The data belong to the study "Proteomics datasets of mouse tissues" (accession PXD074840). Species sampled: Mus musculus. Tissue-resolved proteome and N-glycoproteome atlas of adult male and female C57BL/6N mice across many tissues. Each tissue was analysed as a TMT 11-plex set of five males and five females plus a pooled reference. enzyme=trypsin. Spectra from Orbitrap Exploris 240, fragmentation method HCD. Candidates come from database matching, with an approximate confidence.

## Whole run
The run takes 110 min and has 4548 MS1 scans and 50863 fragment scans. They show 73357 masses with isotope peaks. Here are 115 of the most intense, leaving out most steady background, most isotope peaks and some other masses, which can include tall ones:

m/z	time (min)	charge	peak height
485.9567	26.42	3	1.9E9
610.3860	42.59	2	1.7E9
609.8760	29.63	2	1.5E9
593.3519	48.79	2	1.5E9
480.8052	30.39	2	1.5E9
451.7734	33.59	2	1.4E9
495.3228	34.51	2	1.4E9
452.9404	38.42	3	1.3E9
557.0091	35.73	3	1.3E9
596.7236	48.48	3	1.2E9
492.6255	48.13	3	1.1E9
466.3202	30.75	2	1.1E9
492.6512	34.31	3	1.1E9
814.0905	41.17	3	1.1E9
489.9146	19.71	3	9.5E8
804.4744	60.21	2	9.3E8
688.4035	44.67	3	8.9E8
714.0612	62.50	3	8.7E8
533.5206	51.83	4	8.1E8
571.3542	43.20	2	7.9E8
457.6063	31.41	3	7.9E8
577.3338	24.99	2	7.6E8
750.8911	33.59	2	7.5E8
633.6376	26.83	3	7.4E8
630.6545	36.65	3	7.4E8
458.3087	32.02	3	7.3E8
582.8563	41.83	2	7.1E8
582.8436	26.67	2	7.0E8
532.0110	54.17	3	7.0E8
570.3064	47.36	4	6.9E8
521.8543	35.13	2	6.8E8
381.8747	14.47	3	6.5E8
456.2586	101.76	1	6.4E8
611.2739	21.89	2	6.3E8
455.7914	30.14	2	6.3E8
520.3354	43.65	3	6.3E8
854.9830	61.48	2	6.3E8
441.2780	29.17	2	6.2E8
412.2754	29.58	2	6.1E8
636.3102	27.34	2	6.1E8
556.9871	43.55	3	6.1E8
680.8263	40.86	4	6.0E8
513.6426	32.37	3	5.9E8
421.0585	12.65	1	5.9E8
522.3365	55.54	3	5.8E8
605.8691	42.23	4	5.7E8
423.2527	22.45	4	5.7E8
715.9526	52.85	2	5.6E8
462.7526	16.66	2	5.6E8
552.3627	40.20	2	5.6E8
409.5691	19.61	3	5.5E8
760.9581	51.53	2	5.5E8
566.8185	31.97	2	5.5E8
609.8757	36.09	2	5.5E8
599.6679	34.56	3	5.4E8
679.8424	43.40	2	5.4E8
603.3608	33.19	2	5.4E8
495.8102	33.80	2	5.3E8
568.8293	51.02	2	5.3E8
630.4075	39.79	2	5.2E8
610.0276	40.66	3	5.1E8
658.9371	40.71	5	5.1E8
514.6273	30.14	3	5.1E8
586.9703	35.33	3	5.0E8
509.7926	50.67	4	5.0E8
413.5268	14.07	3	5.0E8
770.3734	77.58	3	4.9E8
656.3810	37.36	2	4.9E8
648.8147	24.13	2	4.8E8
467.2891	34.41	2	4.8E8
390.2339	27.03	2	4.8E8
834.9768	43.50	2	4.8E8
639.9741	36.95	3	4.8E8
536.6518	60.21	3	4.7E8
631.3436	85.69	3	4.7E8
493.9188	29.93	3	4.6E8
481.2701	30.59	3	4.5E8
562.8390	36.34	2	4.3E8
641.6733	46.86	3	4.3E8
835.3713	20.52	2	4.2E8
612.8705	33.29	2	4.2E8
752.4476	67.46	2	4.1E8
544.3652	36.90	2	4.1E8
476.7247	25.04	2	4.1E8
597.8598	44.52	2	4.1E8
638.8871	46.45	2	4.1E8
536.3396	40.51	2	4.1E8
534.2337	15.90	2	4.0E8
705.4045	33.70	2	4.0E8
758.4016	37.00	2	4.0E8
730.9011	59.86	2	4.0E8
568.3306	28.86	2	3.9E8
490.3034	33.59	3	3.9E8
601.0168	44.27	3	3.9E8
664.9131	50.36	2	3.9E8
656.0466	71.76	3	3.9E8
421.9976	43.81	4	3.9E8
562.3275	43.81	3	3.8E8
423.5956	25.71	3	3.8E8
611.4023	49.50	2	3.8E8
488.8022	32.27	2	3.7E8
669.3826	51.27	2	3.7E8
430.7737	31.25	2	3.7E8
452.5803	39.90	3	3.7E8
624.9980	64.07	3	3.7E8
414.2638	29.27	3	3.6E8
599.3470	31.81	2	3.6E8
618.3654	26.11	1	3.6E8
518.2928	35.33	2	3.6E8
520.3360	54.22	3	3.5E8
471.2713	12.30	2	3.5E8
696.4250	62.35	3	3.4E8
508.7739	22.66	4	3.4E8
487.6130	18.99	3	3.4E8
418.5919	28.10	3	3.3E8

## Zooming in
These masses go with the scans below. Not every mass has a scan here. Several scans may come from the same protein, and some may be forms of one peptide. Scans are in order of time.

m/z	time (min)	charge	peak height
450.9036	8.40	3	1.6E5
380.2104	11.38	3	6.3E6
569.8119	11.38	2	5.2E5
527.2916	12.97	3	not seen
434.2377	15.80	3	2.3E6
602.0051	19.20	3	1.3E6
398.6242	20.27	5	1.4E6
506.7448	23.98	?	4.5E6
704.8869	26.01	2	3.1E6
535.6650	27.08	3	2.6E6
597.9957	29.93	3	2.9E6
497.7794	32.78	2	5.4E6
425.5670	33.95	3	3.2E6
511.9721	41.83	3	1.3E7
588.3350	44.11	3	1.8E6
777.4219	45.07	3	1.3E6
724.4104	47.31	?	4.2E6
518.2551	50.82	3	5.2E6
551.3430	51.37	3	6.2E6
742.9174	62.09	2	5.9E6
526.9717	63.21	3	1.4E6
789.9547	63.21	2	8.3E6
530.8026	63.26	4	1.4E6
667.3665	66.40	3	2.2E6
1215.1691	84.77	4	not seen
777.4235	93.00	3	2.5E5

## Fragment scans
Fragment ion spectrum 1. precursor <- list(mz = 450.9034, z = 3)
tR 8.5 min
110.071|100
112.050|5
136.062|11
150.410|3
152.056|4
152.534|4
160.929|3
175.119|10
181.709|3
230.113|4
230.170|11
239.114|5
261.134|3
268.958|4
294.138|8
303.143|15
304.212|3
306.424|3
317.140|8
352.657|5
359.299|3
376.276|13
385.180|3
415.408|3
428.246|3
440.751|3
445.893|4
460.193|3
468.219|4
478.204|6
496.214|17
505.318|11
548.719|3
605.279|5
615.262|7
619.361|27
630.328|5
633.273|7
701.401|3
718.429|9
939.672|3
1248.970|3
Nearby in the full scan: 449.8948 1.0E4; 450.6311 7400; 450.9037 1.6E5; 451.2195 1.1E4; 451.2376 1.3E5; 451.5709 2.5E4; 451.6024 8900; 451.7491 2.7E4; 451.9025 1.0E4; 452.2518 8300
Hits:
#1 HTQEHVNEK(+229.16) (99%)
From: Calpastatin (Cast, P51125)
Assignments:
m/z 110.071: Imm-H
m/z 230.113: internal TQ
m/z 230.170: cleaved tag
m/z 239.114: b2+
m/z 317.140: b5++
m/z 376.276: y1+
m/z 428.246: y5++
m/z 468.219: a4+
m/z 478.204: b4-H2O+
m/z 496.214: b4+
m/z 505.318: y2+
m/z 605.279: a5+
m/z 615.262: b5-H2O+
m/z 619.361: y3+
m/z 633.273: b5+
m/z 701.401: y4-NH3+
m/z 718.429: y4+

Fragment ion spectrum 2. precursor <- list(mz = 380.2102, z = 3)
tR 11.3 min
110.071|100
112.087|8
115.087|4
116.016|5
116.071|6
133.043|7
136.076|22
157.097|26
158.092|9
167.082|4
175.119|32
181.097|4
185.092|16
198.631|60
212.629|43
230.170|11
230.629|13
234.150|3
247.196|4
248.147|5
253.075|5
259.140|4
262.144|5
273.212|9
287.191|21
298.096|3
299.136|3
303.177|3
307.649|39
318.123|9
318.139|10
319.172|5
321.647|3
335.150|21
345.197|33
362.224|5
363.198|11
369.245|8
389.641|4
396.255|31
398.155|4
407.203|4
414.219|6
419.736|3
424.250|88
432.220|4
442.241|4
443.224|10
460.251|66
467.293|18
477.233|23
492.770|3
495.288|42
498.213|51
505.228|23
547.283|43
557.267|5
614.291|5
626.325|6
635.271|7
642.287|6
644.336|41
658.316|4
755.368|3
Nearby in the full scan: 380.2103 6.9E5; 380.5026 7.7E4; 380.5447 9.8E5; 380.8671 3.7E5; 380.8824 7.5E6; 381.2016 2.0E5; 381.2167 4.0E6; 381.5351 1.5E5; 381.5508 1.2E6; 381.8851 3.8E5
Hits:
#1 (+229.16)-GHAPSPSTR (99%)
From: Dermokine (Dmkn, Q6P253)
Assignments:
m/z 110.071: Imm-H
m/z 112.087: Imm-R-NH3
m/z 157.097: internal PS-CO
m/z 158.092: y1-NH3+
m/z 167.082: internal PS-H2O
m/z 175.119: y1+
m/z 185.092: internal PS
m/z 212.629: b2++
m/z 230.170: cleaved tag
m/z 230.629: y4++
m/z 248.147: b3++
m/z 259.140: y2-NH3+
m/z 287.191: b1+
m/z 363.198: y3+
m/z 396.255: a2+
m/z 424.250: b2+
m/z 442.241: y4-H2O+
m/z 443.224: y4-NH3+
m/z 460.251: y4+
m/z 467.293: a3+
m/z 495.288: b3+
m/z 547.283: y5+
m/z 626.325: y6-H2O+
m/z 644.336: y6+

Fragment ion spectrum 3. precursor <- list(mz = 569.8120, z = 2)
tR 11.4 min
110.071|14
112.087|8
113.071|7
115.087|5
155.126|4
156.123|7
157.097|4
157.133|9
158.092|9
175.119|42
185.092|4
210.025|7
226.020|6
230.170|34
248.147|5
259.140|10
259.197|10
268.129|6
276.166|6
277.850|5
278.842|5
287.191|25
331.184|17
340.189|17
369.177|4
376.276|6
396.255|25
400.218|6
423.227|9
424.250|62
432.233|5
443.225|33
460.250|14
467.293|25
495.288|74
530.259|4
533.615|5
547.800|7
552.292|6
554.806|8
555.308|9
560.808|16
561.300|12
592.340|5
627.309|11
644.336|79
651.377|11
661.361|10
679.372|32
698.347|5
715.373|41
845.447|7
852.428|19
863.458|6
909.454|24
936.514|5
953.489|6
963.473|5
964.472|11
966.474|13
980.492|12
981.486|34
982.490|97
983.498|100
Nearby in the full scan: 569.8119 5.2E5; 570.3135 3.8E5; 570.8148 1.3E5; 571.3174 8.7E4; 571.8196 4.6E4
Same neutral mass as scan 2, in a different charge state and at about the same time. Recurring here: that scan's b1+, b2+, b3+, y1+, y4+ and y6+.
Hits:
#1 (+229.16)-GHAPSPSTR (99%)
From: Dermokine (Dmkn, Q6P253)
Assignments:
m/z 110.071: Imm-H
m/z 112.087: Imm-R-NH3
m/z 157.097: internal PS-CO
m/z 158.092: y1-NH3+
m/z 175.119: y1+
m/z 185.092: internal PS
m/z 230.170: cleaved tag
m/z 259.140: y2-NH3+
m/z 259.197: a1+
m/z 276.166: y2+
m/z 287.191: b1+
m/z 331.184: b5-H2O++
m/z 340.189: b5++
m/z 369.177: internal PSPS
m/z 396.255: a2+
m/z 423.227: b7-H2O++
m/z 424.250: b2+
m/z 432.233: b7++
m/z 443.225: y4-NH3+
m/z 460.250: y4+
m/z 467.293: a3+
m/z 495.288: b3+
m/z 530.259: y5-NH3+
m/z 560.808: precursor-H2O++
m/z 561.300: precursor-NH3++
m/z 592.340: b4+
m/z 627.309: y6-NH3+
m/z 644.336: y6+
m/z 651.377: a5+
m/z 661.361: b5-H2O+
m/z 679.372: b5+
m/z 698.347: y7-NH3+
m/z 715.373: y7+
m/z 845.447: b7-H2O+
m/z 852.428: y8+
m/z 863.458: b7+

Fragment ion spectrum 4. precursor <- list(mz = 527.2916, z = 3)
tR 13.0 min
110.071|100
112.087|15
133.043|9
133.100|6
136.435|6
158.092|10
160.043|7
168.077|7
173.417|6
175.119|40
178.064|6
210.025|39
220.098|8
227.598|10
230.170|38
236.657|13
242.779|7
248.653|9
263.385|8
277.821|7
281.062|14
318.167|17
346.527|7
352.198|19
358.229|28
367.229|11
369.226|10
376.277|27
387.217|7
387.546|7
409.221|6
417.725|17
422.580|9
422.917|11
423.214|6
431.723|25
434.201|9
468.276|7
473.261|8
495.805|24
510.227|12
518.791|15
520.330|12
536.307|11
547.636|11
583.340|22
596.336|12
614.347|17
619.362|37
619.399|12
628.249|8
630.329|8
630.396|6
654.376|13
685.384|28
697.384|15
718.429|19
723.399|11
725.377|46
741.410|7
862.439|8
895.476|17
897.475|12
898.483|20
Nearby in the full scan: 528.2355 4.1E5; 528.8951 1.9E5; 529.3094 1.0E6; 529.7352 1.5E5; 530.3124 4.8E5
Against scan 1, the neutral mass is about 229.16 Da heavier. Recurring here: that scan's y1+, y3+ and y4+. Moved by the same mass, divided by the ion's charge: scan 1's b2+ to 468.276, b4+ to 725.377, b5+ to 862.439, b5++ to 431.723.
Hits:
#1 (+229.16)-HTQEHVNEK(+229.16) (99%)
From: Calpastatin (Cast, P51125)
Assignments:
m/z 110.071: Imm-H
m/z 230.170: cleaved tag
m/z 367.229: b1+
m/z 376.277: y1+
m/z 423.214: b5-NH3++
m/z 431.723: b5++
m/z 468.276: b2+
m/z 596.336: b3+
m/z 619.362: y3+
m/z 697.384: a4+
m/z 718.429: y4+
m/z 725.377: b4+
m/z 862.439: b5+

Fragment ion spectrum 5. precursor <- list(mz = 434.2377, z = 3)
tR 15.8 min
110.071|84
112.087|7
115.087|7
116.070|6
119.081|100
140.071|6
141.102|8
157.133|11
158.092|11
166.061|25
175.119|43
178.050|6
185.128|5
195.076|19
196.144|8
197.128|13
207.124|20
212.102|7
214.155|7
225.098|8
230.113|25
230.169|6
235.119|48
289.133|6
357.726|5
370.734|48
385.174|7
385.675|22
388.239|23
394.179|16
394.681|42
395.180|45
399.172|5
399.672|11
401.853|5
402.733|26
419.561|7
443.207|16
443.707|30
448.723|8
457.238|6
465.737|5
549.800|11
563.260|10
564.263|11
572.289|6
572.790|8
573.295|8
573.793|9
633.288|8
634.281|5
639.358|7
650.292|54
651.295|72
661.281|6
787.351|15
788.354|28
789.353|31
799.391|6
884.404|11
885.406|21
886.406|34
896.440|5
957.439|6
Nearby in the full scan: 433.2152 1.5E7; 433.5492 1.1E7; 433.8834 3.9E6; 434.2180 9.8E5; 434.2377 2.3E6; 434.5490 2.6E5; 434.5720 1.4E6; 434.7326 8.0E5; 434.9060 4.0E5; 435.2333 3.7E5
Hits:
#1 (+229.16)-GTPC(+57.02)ERPVR (90%)
From: Choline-phosphate cytidylyltransferase A (Pcyt1a, P49586)
Assignments:
m/z 112.087: Imm-R-NH3
m/z 158.092: y1-NH3+
m/z 175.119: y1+
m/z 230.169: cleaved tag
m/z 388.239: b2+
m/z 448.723: y7-NH3++
m/z 457.238: y7++
m/z 465.737: b6++
m/z 639.358: y5-NH3+
m/z 799.391: y6-NH3+
m/z 896.440: y7-NH3+

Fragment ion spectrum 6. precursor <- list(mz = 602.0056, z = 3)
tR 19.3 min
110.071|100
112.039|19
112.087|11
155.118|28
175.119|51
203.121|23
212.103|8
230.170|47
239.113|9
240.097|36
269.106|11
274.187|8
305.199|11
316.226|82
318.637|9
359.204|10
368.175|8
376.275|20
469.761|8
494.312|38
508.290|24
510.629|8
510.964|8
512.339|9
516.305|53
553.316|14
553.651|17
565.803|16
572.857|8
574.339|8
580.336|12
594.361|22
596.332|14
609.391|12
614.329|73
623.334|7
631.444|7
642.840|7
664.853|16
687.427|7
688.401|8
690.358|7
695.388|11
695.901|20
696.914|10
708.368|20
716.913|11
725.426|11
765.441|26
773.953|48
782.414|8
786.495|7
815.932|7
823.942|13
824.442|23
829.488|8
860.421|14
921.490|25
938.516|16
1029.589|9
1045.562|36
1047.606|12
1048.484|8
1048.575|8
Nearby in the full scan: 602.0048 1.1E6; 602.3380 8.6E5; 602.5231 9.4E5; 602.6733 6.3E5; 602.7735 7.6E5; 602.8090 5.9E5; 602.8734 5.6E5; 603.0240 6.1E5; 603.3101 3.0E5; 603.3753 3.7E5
Hits:
#1 (+42.01)-SQPGPK(+229.16)PAASPRPSR (99%)
From: Calpastatin (Cast, P51125)
Assignments:
m/z 112.087: Imm-R-NH3
m/z 175.119: y1+
m/z 230.170: cleaved tag
m/z 240.097: b2-H2O+
m/z 359.204: y3+
m/z 469.761: y9++
m/z 512.339: internal GPK(+229.16)
m/z 516.305: y13+++
m/z 553.316: b9++
m/z 596.332: precursor-NH3+++
m/z 609.391: internal PGPK(+229.16)
m/z 688.401: y11-NH3++
m/z 696.914: y11++
m/z 716.913: y12-NH3++
m/z 725.426: y12++
m/z 765.441: y13-NH3++
m/z 773.953: y13++
m/z 824.442: y8-NH3+
m/z 921.490: y9-NH3+
m/z 938.516: y9+

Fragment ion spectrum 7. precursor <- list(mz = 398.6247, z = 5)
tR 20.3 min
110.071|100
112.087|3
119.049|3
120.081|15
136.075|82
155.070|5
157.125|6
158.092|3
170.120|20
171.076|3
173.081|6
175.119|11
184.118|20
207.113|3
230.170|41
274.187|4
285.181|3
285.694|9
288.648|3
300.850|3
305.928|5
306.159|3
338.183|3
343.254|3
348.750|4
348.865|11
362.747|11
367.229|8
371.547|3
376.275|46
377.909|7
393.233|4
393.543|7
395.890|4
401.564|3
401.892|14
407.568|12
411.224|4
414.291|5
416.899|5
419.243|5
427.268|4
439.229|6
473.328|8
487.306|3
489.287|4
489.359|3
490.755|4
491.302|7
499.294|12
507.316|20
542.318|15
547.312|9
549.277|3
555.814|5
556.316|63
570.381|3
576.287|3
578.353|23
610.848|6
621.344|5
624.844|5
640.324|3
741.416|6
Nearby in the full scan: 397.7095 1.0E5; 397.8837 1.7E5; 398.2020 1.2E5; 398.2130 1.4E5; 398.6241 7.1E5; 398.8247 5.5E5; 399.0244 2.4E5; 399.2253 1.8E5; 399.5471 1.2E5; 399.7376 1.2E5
Hits:
#1 (+229.16)-HK(+229.16)ESGNHYAMK(+229.16) (99%)
From: cAMP-dependent protein kinase catalytic subunit alpha (Prkaca, P05132)
Assignments:
m/z 110.071: Imm-H
m/z 136.075: Imm-Y
m/z 184.118: b1++
m/z 230.170: cleaved tag
m/z 285.181: b3+++
m/z 362.747: b2++
m/z 367.229: b1+
m/z 376.275: y1+
m/z 416.899: b7+++
m/z 427.268: b3++
m/z 487.306: internal K(+229.16)E
m/z 499.294: b5++
m/z 507.316: y2+
m/z 547.312: b6-H2O++
m/z 556.316: b6++
m/z 578.353: y3+
m/z 624.844: b7++
m/z 741.416: y4+

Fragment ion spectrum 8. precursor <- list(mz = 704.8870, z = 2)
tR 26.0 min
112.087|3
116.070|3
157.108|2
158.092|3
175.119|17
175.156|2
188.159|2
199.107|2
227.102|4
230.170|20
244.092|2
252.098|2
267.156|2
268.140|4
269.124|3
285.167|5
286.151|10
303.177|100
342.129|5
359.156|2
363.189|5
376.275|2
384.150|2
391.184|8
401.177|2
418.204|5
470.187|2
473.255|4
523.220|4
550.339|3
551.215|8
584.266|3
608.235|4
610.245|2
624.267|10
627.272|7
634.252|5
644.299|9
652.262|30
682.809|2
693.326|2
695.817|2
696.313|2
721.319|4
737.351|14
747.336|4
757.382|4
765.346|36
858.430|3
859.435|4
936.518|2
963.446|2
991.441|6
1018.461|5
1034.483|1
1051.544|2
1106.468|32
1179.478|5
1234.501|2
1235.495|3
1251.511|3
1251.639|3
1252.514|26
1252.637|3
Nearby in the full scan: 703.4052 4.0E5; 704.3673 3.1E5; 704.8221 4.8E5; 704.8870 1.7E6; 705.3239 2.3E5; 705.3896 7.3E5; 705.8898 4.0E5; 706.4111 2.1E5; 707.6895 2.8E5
Hits:
#1 (+229.16)-QDLSADSSK(+229.16) (90%)
From: Dermokine (Dmkn, Q6P253)
Assignments:
m/z 230.170: cleaved tag
m/z 376.275: y1+
m/z 473.255: b2+
m/z 550.339: y3+
m/z 859.435: b6+
m/z 936.518: y7+
m/z 1051.544: y8+

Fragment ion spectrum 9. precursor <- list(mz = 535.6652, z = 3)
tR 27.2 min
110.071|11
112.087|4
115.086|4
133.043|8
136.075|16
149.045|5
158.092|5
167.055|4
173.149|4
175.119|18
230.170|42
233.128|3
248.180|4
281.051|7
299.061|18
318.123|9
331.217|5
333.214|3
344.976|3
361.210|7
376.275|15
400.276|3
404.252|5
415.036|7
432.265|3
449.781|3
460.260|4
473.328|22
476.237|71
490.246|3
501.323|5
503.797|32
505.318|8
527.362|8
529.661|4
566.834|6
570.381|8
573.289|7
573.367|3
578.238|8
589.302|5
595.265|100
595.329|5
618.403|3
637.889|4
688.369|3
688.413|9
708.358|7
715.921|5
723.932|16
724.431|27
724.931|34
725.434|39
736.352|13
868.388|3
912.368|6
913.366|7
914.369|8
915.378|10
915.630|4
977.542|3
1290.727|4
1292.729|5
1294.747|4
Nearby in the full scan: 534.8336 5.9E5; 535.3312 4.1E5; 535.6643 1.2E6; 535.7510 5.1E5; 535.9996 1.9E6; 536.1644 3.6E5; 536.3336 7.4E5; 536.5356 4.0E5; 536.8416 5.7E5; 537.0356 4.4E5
Hits:
#1 (+229.16)-TEEVSK(+229.16)PK(+229.16) (90%)
From: Calpastatin (Cast, P51125)
Assignments:
m/z 230.170: cleaved tag
m/z 331.217: b1+
m/z 376.275: y1+
m/z 432.265: a2+
m/z 460.260: b2+
m/z 473.328: y2+
m/z 529.661: precursor-H2O+++
m/z 566.834: b6++
m/z 573.367: y6++
m/z 589.302: b3+
m/z 637.889: y7++
m/z 688.369: b4+

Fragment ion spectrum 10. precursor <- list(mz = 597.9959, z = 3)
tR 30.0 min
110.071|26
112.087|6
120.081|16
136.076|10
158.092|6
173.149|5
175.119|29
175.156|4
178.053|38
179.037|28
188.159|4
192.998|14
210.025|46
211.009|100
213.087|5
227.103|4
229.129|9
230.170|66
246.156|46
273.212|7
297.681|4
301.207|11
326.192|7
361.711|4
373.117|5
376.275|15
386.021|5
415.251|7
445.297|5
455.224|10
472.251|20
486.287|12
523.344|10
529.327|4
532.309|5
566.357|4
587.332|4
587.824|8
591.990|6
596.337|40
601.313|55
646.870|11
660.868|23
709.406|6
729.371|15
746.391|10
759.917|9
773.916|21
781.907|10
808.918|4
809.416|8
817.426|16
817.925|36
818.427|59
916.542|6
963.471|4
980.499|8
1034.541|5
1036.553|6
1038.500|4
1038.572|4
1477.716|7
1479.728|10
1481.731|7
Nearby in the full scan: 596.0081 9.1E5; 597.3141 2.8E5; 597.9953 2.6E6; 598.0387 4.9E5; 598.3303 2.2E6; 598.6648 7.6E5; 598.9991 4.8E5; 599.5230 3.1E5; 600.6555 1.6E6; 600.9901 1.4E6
Hits:
#1 (+229.16)-AGGADQFSK(+229.16)PEAR (99%)
From: Dermokine (Dmkn, Q6P253)
Assignments:
m/z 112.087: Imm-R-NH3
m/z 120.081: Imm-F
m/z 158.092: y1-NH3+
m/z 175.119: y1+
m/z 229.129: y2-NH3+
m/z 230.170: cleaved tag
m/z 246.156: y2+
m/z 273.212: a1+
m/z 301.207: b1+
m/z 415.251: b3+
m/z 455.224: y4-NH3+
m/z 472.251: y4+
m/z 486.287: b4+
m/z 532.309: y7++
m/z 587.332: y8-H2O++
m/z 587.824: y8-NH3++
m/z 591.990: precursor-H2O+++
m/z 596.337: y8++
m/z 601.313: b5+
m/z 660.868: b9++
m/z 729.371: b6+
m/z 746.391: y12++
m/z 773.916: b11++
m/z 916.542: y6+
m/z 963.471: b8+

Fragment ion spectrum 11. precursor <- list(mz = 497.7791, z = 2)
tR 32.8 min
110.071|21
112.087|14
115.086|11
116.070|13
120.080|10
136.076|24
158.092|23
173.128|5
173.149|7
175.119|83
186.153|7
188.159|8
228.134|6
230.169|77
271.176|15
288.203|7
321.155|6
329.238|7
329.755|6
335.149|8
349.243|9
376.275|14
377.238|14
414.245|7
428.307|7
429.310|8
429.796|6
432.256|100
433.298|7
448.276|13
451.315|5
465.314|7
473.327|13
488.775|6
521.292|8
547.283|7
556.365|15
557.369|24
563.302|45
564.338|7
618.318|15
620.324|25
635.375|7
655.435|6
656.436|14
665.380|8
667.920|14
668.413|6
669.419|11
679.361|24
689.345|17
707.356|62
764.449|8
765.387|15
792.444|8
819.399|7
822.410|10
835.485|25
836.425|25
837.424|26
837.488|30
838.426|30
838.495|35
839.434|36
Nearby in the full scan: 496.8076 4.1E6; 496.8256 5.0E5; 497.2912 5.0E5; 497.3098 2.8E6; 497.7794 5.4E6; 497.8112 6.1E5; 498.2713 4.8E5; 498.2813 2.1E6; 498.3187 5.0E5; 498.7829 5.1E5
Hits:
#1 (+229.16)-FADGSIR (99%)
From: Succinate dehydrogenase [ubiquinone] flavoprotein subunit, mitochondrial (Sdha, Q8K2B3)
Assignments:
m/z 112.087: Imm-R-NH3
m/z 120.080: Imm-F
m/z 158.092: y1-NH3+
m/z 175.119: y1+
m/z 230.169: cleaved tag
m/z 271.176: y2-NH3+
m/z 288.203: y2+
m/z 349.243: a1+
m/z 377.238: b1+
m/z 414.245: y4-H2O+
m/z 432.256: y4+
m/z 448.276: b2+
m/z 488.775: precursor-H2O++
m/z 547.283: y5+
m/z 563.302: b3+
m/z 618.318: y6+
m/z 620.324: b4+
m/z 679.361: a5+
m/z 689.345: b5-H2O+
m/z 707.356: b5+

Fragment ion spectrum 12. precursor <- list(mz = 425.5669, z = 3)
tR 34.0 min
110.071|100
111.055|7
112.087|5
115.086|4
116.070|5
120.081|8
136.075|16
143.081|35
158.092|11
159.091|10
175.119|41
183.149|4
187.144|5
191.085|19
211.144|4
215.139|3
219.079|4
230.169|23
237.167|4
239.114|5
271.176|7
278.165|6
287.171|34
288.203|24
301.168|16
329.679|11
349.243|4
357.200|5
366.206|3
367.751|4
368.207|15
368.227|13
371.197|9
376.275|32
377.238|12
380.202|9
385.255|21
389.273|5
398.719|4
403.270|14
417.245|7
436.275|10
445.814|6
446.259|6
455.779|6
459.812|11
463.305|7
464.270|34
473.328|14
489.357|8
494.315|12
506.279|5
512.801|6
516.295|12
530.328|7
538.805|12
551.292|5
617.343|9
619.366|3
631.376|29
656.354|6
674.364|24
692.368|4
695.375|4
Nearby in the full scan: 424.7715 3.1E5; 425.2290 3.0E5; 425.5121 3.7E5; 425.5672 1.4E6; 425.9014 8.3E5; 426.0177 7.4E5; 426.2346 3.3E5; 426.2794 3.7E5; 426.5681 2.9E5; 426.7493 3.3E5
Hits:
#1 (+229.16)-FSHGTMPLR (99%)
From: Very-long-chain enoyl-CoA reductase (Tecr, Q9CY27)
Assignments:
m/z 110.071: Imm-H
m/z 112.087: Imm-R-NH3
m/z 120.081: Imm-F
m/z 158.092: y1-NH3+
m/z 175.119: y1+
m/z 183.149: internal PL-CO
m/z 211.144: internal PL
m/z 230.169: cleaved tag
m/z 271.176: y2-NH3+
m/z 288.203: y2+
m/z 301.168: b3++
m/z 329.679: b4++
m/z 349.243: a1+
m/z 368.227: y3-NH3+
m/z 371.197: b5-H2O++
m/z 377.238: b1+
m/z 380.202: b5++
m/z 385.255: y3+
m/z 436.275: a2+
m/z 446.259: b2-H2O+
m/z 464.270: b2+
m/z 516.295: y4+
m/z 617.343: y5+
m/z 656.354: y6-H2O+
m/z 674.364: y6+

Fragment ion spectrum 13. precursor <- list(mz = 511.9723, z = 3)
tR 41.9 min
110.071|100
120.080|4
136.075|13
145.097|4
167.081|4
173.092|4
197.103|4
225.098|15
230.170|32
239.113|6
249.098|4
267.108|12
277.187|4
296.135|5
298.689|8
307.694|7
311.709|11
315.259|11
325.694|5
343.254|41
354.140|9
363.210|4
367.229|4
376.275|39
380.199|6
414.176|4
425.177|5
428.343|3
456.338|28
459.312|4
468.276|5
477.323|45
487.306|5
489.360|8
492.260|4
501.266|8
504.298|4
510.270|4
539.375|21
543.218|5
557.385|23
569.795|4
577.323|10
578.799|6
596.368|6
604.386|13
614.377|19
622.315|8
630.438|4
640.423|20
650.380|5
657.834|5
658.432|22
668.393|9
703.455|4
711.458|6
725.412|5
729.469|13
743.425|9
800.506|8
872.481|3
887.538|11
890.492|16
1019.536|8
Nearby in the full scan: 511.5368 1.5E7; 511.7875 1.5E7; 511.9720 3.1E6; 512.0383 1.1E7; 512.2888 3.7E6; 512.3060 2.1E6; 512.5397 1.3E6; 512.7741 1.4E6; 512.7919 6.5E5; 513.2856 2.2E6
Hits:
#1 (+229.16)-HTLSYVDIK(+229.16) (99%)
From: Succinate dehydrogenase [ubiquinone] flavoprotein subunit, mitochondrial (Sdha, Q8K2B3)
Assignments:
m/z 110.071: Imm-H
m/z 136.075: Imm-Y
m/z 230.170: cleaved tag
m/z 325.694: b4-H2O++
m/z 367.229: b1+
m/z 376.275: y1+
m/z 468.276: b2+
m/z 489.360: y2+
m/z 604.386: y3+
m/z 650.380: b4-H2O+
m/z 668.393: b4+
m/z 703.455: y4+

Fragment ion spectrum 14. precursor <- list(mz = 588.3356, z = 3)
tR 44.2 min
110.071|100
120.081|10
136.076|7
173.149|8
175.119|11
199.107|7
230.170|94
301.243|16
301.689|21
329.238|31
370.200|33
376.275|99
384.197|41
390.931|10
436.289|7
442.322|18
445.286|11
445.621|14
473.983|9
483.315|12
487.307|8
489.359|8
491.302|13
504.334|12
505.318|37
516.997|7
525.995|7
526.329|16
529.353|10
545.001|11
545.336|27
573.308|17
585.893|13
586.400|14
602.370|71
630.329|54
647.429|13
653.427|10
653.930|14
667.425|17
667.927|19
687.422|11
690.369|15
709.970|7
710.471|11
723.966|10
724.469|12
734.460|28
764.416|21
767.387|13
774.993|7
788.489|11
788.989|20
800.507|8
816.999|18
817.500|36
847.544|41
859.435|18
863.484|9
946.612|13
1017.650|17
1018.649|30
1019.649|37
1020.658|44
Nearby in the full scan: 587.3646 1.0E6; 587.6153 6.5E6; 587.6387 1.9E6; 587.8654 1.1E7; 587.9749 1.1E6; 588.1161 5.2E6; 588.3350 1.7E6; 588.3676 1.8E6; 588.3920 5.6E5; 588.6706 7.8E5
Hits:
#1 (+229.16)-QIEGSDLSSLQK(+229.16) (90%)
From: Dermokine (Dmkn, Q6P253)
Assignments:
m/z 230.170: cleaved tag
m/z 376.275: y1+
m/z 487.307: y2-NH3+
m/z 504.334: y2+
m/z 687.422: y4-NH3+
m/z 859.435: b6+
Likely interfering peptide: (+229.16)-VLSGTLK(+229.16) (2+, m/z 588.39): b2+ 442.322, y2+ 489.359, b3+ 529.353, y4+ 647.429, y5+ 734.460, b6+ 800.507, y6+ 847.544

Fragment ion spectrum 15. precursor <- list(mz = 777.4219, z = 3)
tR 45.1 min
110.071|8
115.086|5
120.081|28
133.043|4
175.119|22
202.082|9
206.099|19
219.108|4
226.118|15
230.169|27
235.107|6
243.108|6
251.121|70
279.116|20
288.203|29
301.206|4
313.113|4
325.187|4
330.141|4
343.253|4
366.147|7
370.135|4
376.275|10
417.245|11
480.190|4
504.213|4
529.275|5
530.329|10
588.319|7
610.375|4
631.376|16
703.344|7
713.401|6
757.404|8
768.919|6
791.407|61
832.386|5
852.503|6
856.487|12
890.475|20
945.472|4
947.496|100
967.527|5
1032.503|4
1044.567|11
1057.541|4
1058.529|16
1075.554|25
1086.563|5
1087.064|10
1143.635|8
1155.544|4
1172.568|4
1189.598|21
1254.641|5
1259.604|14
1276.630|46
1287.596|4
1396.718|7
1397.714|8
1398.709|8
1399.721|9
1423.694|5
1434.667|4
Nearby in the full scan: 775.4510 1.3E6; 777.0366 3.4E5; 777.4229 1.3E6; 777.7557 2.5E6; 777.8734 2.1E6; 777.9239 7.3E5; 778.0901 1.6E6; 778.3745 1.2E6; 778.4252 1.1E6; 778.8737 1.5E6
Hits:
#1 (+229.16)-LGEGEGSMTK(+229.16)EEFTK(+229.16) (60%)
#2 something else (40%)
From: Sorting nexin-6 (Snx6, Q6P8X1), if the peptide is right
Assignments:
m/z 120.081: Imm-F
m/z 230.169: cleaved tag
m/z 343.253: b1+
m/z 376.275: y1+

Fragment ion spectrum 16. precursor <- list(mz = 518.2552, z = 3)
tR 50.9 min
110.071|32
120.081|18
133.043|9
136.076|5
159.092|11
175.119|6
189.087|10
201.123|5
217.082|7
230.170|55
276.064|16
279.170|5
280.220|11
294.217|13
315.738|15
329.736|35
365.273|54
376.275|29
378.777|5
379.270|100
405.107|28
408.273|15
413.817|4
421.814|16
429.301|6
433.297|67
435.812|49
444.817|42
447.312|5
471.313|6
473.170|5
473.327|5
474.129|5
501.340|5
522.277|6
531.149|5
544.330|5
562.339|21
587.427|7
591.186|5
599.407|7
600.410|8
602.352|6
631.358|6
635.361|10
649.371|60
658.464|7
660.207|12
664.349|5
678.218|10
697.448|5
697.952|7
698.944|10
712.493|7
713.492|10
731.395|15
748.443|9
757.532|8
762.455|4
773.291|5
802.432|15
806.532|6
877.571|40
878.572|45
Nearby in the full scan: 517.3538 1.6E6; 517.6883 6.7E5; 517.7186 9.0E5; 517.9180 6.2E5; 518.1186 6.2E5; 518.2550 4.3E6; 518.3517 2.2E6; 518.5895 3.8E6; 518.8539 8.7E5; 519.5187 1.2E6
Hits: unidentified

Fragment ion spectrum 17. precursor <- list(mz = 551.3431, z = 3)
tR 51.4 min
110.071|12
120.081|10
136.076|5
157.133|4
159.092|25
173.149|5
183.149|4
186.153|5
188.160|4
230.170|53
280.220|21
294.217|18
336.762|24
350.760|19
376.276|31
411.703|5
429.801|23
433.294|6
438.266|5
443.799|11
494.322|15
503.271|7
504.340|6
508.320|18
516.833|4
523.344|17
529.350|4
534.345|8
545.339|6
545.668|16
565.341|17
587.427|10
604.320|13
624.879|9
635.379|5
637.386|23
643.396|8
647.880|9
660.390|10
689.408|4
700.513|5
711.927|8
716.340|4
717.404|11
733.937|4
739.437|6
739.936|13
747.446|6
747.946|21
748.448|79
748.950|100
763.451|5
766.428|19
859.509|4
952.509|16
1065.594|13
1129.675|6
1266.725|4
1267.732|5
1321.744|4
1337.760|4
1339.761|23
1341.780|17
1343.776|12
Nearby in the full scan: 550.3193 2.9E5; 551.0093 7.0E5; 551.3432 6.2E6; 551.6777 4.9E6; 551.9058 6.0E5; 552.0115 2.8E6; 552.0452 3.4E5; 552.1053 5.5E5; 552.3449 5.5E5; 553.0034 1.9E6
Hits:
#1 (+229.16)-K(+229.16)LWENFK(+229.16) (99%)
From: Dermokine (Dmkn, Q6P253)
Assignments:
m/z 120.081: Imm-F
m/z 159.092: Imm-W
m/z 230.170: cleaved tag
m/z 294.217: b1++
m/z 350.760: b2++
m/z 376.276: y1+
m/z 443.799: b3++
m/z 508.320: b4++
m/z 523.344: y2+
m/z 545.339: precursor-H2O+++
m/z 545.668: precursor-NH3+++
m/z 565.341: b5++
m/z 587.427: b1+
m/z 637.386: y3+
m/z 700.513: b2+
m/z 766.428: y4+
m/z 952.509: y5+
m/z 1065.594: y6+
m/z 1129.675: b5+

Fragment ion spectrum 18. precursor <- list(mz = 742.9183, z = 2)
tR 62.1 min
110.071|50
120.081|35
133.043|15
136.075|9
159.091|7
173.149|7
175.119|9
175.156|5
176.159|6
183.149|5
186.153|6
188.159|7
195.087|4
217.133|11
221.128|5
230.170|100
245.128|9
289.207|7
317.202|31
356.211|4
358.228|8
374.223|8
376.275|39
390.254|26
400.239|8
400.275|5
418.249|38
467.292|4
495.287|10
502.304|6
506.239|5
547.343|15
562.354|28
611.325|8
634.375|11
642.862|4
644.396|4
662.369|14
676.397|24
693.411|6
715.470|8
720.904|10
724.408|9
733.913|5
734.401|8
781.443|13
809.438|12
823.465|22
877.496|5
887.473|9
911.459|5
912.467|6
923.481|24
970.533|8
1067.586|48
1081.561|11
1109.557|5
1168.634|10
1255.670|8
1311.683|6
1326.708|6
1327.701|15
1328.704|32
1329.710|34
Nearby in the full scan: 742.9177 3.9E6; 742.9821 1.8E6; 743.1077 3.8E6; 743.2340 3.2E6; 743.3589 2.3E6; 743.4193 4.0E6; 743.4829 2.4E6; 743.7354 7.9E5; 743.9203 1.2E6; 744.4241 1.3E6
Hits:
#1 (+229.16)-STPFFNWK(+229.16) (99%)
From: Dermokine (Dmkn, Q6P253)
Assignments:
m/z 120.081: Imm-F
m/z 159.091: Imm-W
m/z 217.133: internal PF-CO
m/z 230.170: cleaved tag
m/z 245.128: internal PF
m/z 289.207: a1+
m/z 317.202: b1+
m/z 376.275: y1+
m/z 390.254: a2+
m/z 400.239: b2-H2O+
m/z 418.249: b2+
m/z 506.239: internal PFFN
m/z 562.354: y2+
m/z 634.375: a4+
m/z 662.369: b4+
m/z 676.397: y3+
m/z 733.913: precursor-H2O++
m/z 734.401: precursor-NH3++
m/z 781.443: a5+
m/z 809.438: b5+
m/z 823.465: y4+
m/z 923.481: b6+
m/z 970.533: y5+
m/z 1067.586: y6+
m/z 1081.561: a7+
m/z 1109.557: b7+
m/z 1168.634: y7+

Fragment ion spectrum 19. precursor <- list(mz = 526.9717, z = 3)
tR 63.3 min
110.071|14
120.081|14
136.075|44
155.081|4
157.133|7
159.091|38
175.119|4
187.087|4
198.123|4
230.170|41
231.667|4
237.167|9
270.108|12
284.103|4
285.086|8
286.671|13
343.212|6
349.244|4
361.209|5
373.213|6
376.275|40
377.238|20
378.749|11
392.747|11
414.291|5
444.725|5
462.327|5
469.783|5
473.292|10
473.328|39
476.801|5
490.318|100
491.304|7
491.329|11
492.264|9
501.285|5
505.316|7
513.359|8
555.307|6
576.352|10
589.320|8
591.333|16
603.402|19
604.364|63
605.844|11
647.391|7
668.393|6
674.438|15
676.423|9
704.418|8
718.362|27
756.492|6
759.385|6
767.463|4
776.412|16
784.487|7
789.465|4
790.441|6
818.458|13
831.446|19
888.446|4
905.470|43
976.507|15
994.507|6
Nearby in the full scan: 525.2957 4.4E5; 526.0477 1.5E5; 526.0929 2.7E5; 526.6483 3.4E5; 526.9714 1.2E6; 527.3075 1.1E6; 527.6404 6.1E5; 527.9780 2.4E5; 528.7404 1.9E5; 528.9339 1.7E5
Hits:
#1 (+229.16)-FINWDAINK(+229.16) (99%)
From: Dermokine (Dmkn, Q6P253)
Assignments:
m/z 120.081: Imm-F
m/z 159.091: Imm-W
m/z 230.170: cleaved tag
m/z 349.244: a1+
m/z 376.275: y1+
m/z 377.238: b1+
m/z 462.327: a2+
m/z 473.292: y2-NH3+
m/z 490.318: b2+
m/z 603.402: y3+
m/z 604.364: b3+
m/z 674.438: y4+
m/z 789.465: y5+
m/z 790.441: b4+
m/z 888.446: b5-NH3+
m/z 905.470: b5+
m/z 976.507: b6+

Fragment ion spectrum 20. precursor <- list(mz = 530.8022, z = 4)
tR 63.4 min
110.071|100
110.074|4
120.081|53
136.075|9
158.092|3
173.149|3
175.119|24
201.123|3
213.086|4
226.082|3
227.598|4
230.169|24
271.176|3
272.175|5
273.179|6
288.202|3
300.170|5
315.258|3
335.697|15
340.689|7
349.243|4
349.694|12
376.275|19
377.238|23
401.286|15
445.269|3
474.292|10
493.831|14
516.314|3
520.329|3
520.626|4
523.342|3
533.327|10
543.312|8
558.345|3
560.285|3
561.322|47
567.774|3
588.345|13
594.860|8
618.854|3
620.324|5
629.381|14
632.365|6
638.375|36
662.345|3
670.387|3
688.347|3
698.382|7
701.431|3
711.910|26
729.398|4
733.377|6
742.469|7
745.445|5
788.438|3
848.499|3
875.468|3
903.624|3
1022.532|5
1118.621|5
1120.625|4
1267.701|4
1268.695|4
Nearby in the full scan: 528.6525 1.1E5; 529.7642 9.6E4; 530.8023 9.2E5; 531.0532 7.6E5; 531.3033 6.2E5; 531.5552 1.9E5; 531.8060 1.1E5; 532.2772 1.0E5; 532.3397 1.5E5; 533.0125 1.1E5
Hits:
#1 (+229.16)-FPSHFSSDLK(+229.16)DLLR (99%)
From: cAMP-dependent protein kinase catalytic subunit alpha (Prkaca, P05132) (or a close relative)
Assignments:
m/z 110.071: Imm-H
m/z 120.081: Imm-F
m/z 158.092: y1-NH3+
m/z 175.119: y1+
m/z 230.169: cleaved tag
m/z 271.176: y2-NH3+
m/z 288.202: y2+
m/z 340.689: b4-H2O++
m/z 349.243: a1+
m/z 349.694: b4++
m/z 377.238: b1+
m/z 401.286: y3+
m/z 474.292: b2+
m/z 493.831: y6++
m/z 516.314: y4+
m/z 520.626: y11+++
m/z 533.327: a3+
m/z 543.312: b3-H2O+
m/z 561.322: b3+
m/z 567.774: b8++
m/z 594.860: y8++
m/z 638.375: y9++
m/z 670.387: a4+
m/z 698.382: b4+
m/z 711.910: y10++

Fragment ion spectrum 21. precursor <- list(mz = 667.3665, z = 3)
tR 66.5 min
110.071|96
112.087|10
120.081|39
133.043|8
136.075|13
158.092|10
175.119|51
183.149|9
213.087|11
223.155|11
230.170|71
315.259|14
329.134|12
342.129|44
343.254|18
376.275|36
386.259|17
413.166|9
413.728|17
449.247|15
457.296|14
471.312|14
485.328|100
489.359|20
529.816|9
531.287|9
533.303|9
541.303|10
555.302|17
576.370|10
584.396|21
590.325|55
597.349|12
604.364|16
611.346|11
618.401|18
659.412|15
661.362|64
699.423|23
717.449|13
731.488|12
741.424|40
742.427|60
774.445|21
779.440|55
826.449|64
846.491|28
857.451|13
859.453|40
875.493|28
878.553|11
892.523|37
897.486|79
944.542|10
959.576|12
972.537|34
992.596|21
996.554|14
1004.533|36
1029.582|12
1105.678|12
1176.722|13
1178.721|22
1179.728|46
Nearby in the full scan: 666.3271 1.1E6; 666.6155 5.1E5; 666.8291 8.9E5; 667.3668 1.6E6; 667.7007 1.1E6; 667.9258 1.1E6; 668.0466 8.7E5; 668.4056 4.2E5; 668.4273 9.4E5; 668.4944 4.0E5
Hits:
#1 (+229.16)-GVVPEDAVETLAGSLGTR (99%)
From: Calpastatin (Cast, P51125)
Assignments:
m/z 112.087: Imm-R-NH3
m/z 158.092: y1-NH3+
m/z 175.119: y1+
m/z 230.170: cleaved tag
m/z 342.129: internal PED
m/z 386.259: b2+
m/z 413.166: internal PEDA
m/z 485.328: b3+
m/z 533.303: y5+
m/z 590.325: y6+
m/z 661.362: y7+
m/z 774.445: y8+
m/z 826.449: b6+
m/z 857.451: y17++
m/z 875.493: y9+
m/z 897.486: b7+
m/z 996.554: b8+
m/z 1004.533: y10+
Likely interfering peptide: (+229.16)-LNFLEIK(+229.16) (2+, m/z 667.93): y1+ 376.275, b2+ 457.296, y2+ 489.359, b3+ 604.364, y3+ 618.401, b4+ 717.449, y4+ 731.488, b5+ 846.491, y5+ 878.553, b6+ 959.576, y6+ 992.596

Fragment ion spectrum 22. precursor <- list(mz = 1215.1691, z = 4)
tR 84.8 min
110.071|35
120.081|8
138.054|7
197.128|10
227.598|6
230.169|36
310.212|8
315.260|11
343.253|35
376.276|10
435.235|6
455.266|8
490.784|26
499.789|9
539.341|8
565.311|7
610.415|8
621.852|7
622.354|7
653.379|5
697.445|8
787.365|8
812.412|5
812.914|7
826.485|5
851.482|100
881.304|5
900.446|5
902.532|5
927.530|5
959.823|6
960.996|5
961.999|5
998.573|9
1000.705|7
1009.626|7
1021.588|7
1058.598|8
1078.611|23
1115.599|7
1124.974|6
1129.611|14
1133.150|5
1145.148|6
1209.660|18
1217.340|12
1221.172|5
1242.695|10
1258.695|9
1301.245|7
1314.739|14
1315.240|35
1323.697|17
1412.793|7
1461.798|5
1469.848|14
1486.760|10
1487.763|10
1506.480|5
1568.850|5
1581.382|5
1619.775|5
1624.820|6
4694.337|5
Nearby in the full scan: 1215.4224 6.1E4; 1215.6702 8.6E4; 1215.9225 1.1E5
Hits:
#1 (+229.16)-LPGISETAMIFAGVDVTK(+229.16)EPIPVLPTVHYNMGGIPTNYK(+229.16) (99%)
From: Succinate dehydrogenase [ubiquinone] flavoprotein subunit, mitochondrial (Sdha, Q8K2B3)
Assignments:
m/z 110.071: Imm-H
m/z 120.081: Imm-F
m/z 197.128: internal PV
m/z 230.169: cleaved tag
m/z 310.212: internal IPV
m/z 315.260: a1+
m/z 343.253: b1+
m/z 376.276: y1+
m/z 435.235: internal PTVH
m/z 539.341: y2+
m/z 610.415: b4+
m/z 653.379: y3+
m/z 697.445: b5+
m/z 812.412: y12++
m/z 812.914: y12++ isotope
m/z 826.485: b6+
m/z 851.482: y5+
m/z 927.530: b7+
m/z 960.996: y15++
m/z 998.573: b8+
m/z 1021.588: y7+
m/z 1078.611: y8+
m/z 1115.599: y18++
m/z 1129.611: b9+
m/z 1145.148: b18++
m/z 1209.660: y9+
m/z 1242.695: b10+
m/z 1314.739: b21++
m/z 1315.240: b21++ isotope
m/z 1323.697: y10+
m/z 1412.793: b23++
m/z 1486.760: y11+
m/z 1487.763: y11+ isotope

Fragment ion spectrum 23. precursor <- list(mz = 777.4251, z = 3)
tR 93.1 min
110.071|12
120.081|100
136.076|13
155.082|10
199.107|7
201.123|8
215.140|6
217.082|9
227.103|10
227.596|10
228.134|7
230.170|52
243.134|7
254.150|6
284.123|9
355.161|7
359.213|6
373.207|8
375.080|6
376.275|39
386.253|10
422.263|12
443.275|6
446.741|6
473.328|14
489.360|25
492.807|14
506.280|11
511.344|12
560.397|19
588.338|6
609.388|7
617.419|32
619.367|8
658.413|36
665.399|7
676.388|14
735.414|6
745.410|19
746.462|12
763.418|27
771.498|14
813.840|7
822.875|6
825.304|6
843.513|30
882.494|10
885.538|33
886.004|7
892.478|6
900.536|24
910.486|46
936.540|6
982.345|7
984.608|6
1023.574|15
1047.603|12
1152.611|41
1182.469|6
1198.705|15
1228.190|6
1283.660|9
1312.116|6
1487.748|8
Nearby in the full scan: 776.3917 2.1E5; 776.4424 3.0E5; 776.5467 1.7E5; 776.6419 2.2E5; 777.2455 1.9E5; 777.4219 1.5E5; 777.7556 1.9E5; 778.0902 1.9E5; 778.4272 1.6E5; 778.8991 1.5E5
Hits:
#1 (+229.16)-EFIGSFLEMFGPEGALK(+229.16) (99%)
From: Choline-phosphate cytidylyltransferase A (Pcyt1a, P49586)
Assignments:
m/z 120.081: Imm-F
m/z 155.082: internal GP
m/z 199.107: internal PE-CO
m/z 215.140: internal LE-CO
m/z 227.103: internal PE
m/z 230.170: cleaved tag
m/z 243.134: internal LE
m/z 284.123: internal GPE
m/z 355.161: internal PEGA
m/z 359.213: b1+
m/z 376.275: y1+
m/z 422.263: y6++
m/z 489.360: y2+
m/z 506.280: b2+
m/z 560.397: y3+
m/z 617.419: y4+
m/z 619.367: b3+
m/z 676.388: b4+
m/z 745.410: b5-H2O+
m/z 746.462: y5+
m/z 763.418: b5+
m/z 843.513: y6+
m/z 882.494: a6+
m/z 892.478: b6-H2O+
m/z 900.536: y7+
m/z 910.486: b6+
m/z 1023.574: b7+
m/z 1047.603: y8+
m/z 1152.611: b8+
m/z 1283.660: b9+
m/z 1487.748: b11+

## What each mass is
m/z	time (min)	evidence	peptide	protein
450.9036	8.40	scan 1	HTQEHVNEK(+229.16)	Cast
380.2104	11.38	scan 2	(+229.16)-GHAPSPSTR	Dmkn
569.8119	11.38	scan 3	(+229.16)-GHAPSPSTR	Dmkn
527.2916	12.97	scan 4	(+229.16)-HTQEHVNEK(+229.16)	Cast
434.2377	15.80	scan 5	(+229.16)-GTPC(+57.02)ERPVR	Pcyt1a
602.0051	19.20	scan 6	(+42.01)-SQPGPK(+229.16)PAASPRPSR	Cast
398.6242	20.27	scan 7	(+229.16)-HK(+229.16)ESGNHYAMK(+229.16)	Prkaca
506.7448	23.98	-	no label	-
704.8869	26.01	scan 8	(+229.16)-QDLSADSSK(+229.16)	Dmkn
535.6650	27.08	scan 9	(+229.16)-TEEVSK(+229.16)PK(+229.16)	Cast
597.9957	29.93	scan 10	(+229.16)-AGGADQFSK(+229.16)PEAR	Dmkn
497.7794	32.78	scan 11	(+229.16)-FADGSIR	Sdha
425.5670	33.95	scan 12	(+229.16)-FSHGTMPLR	Tecr
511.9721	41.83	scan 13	(+229.16)-HTLSYVDIK(+229.16)	Sdha
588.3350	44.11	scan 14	(+229.16)-QIEGSDLSSLQK(+229.16)	Dmkn
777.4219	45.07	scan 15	(+229.16)-LGEGEGSMTK(+229.16)EEFTK(+229.16) (uncertain)	Snx6, if the peptide is right
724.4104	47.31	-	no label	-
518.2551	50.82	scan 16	no label	-
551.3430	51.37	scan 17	(+229.16)-K(+229.16)LWENFK(+229.16)	Dmkn
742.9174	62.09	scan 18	(+229.16)-STPFFNWK(+229.16)	Dmkn
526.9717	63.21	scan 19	(+229.16)-FINWDAINK(+229.16)	Dmkn
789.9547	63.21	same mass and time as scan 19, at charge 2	(+229.16)-FINWDAINK(+229.16)	Dmkn
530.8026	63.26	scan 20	(+229.16)-FPSHFSSDLK(+229.16)DLLR	Prkaca (or a close relative)
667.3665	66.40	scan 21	(+229.16)-GVVPEDAVETLAGSLGTR	Cast
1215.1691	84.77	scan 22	(+229.16)-LPGISETAMIFAGVDVTK(+229.16)EPIPVLPTVHYNMGGIPTNYK(+229.16)	Sdha
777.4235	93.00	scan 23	(+229.16)-EFIGSFLEMFGPEGALK(+229.16)	Pcyt1a

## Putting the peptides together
- Scans 1, 4, 6, 9 and 21: 4 peptides of Calpastatin (Cast, P51125). These scans cover residues 2-16, 22-30, 505-522 and 773-780 of its 788 residues.
- Scans 2, 3, 8, 10, 14, 17, 18 and 19: 7 peptides of Dermokine (Dmkn, Q6P253). These scans cover residues 396-413, 420-426, 428-447 and 449-470 of its 517 residues.
- Scans 5 and 23: 2 peptides of Choline-phosphate cytidylyltransferase A (Pcyt1a, P49586). These scans cover residues 70-78 and 284-300 of its 367 residues.
- Scans 7 and 20: 2 peptides of cAMP-dependent protein kinase catalytic subunit alpha (Prkaca, P05132). These scans cover residues 63-73 and 258-271 of its 351 residues. 1 of the peptides could also come from a close relative.
- Scans 11, 13 and 22: 3 peptides of Succinate dehydrogenase [ubiquinone] flavoprotein subunit, mitochondrial (Sdha, Q8K2B3). These scans cover residues 380-418, 501-507 and 625-633 of its 664 residues.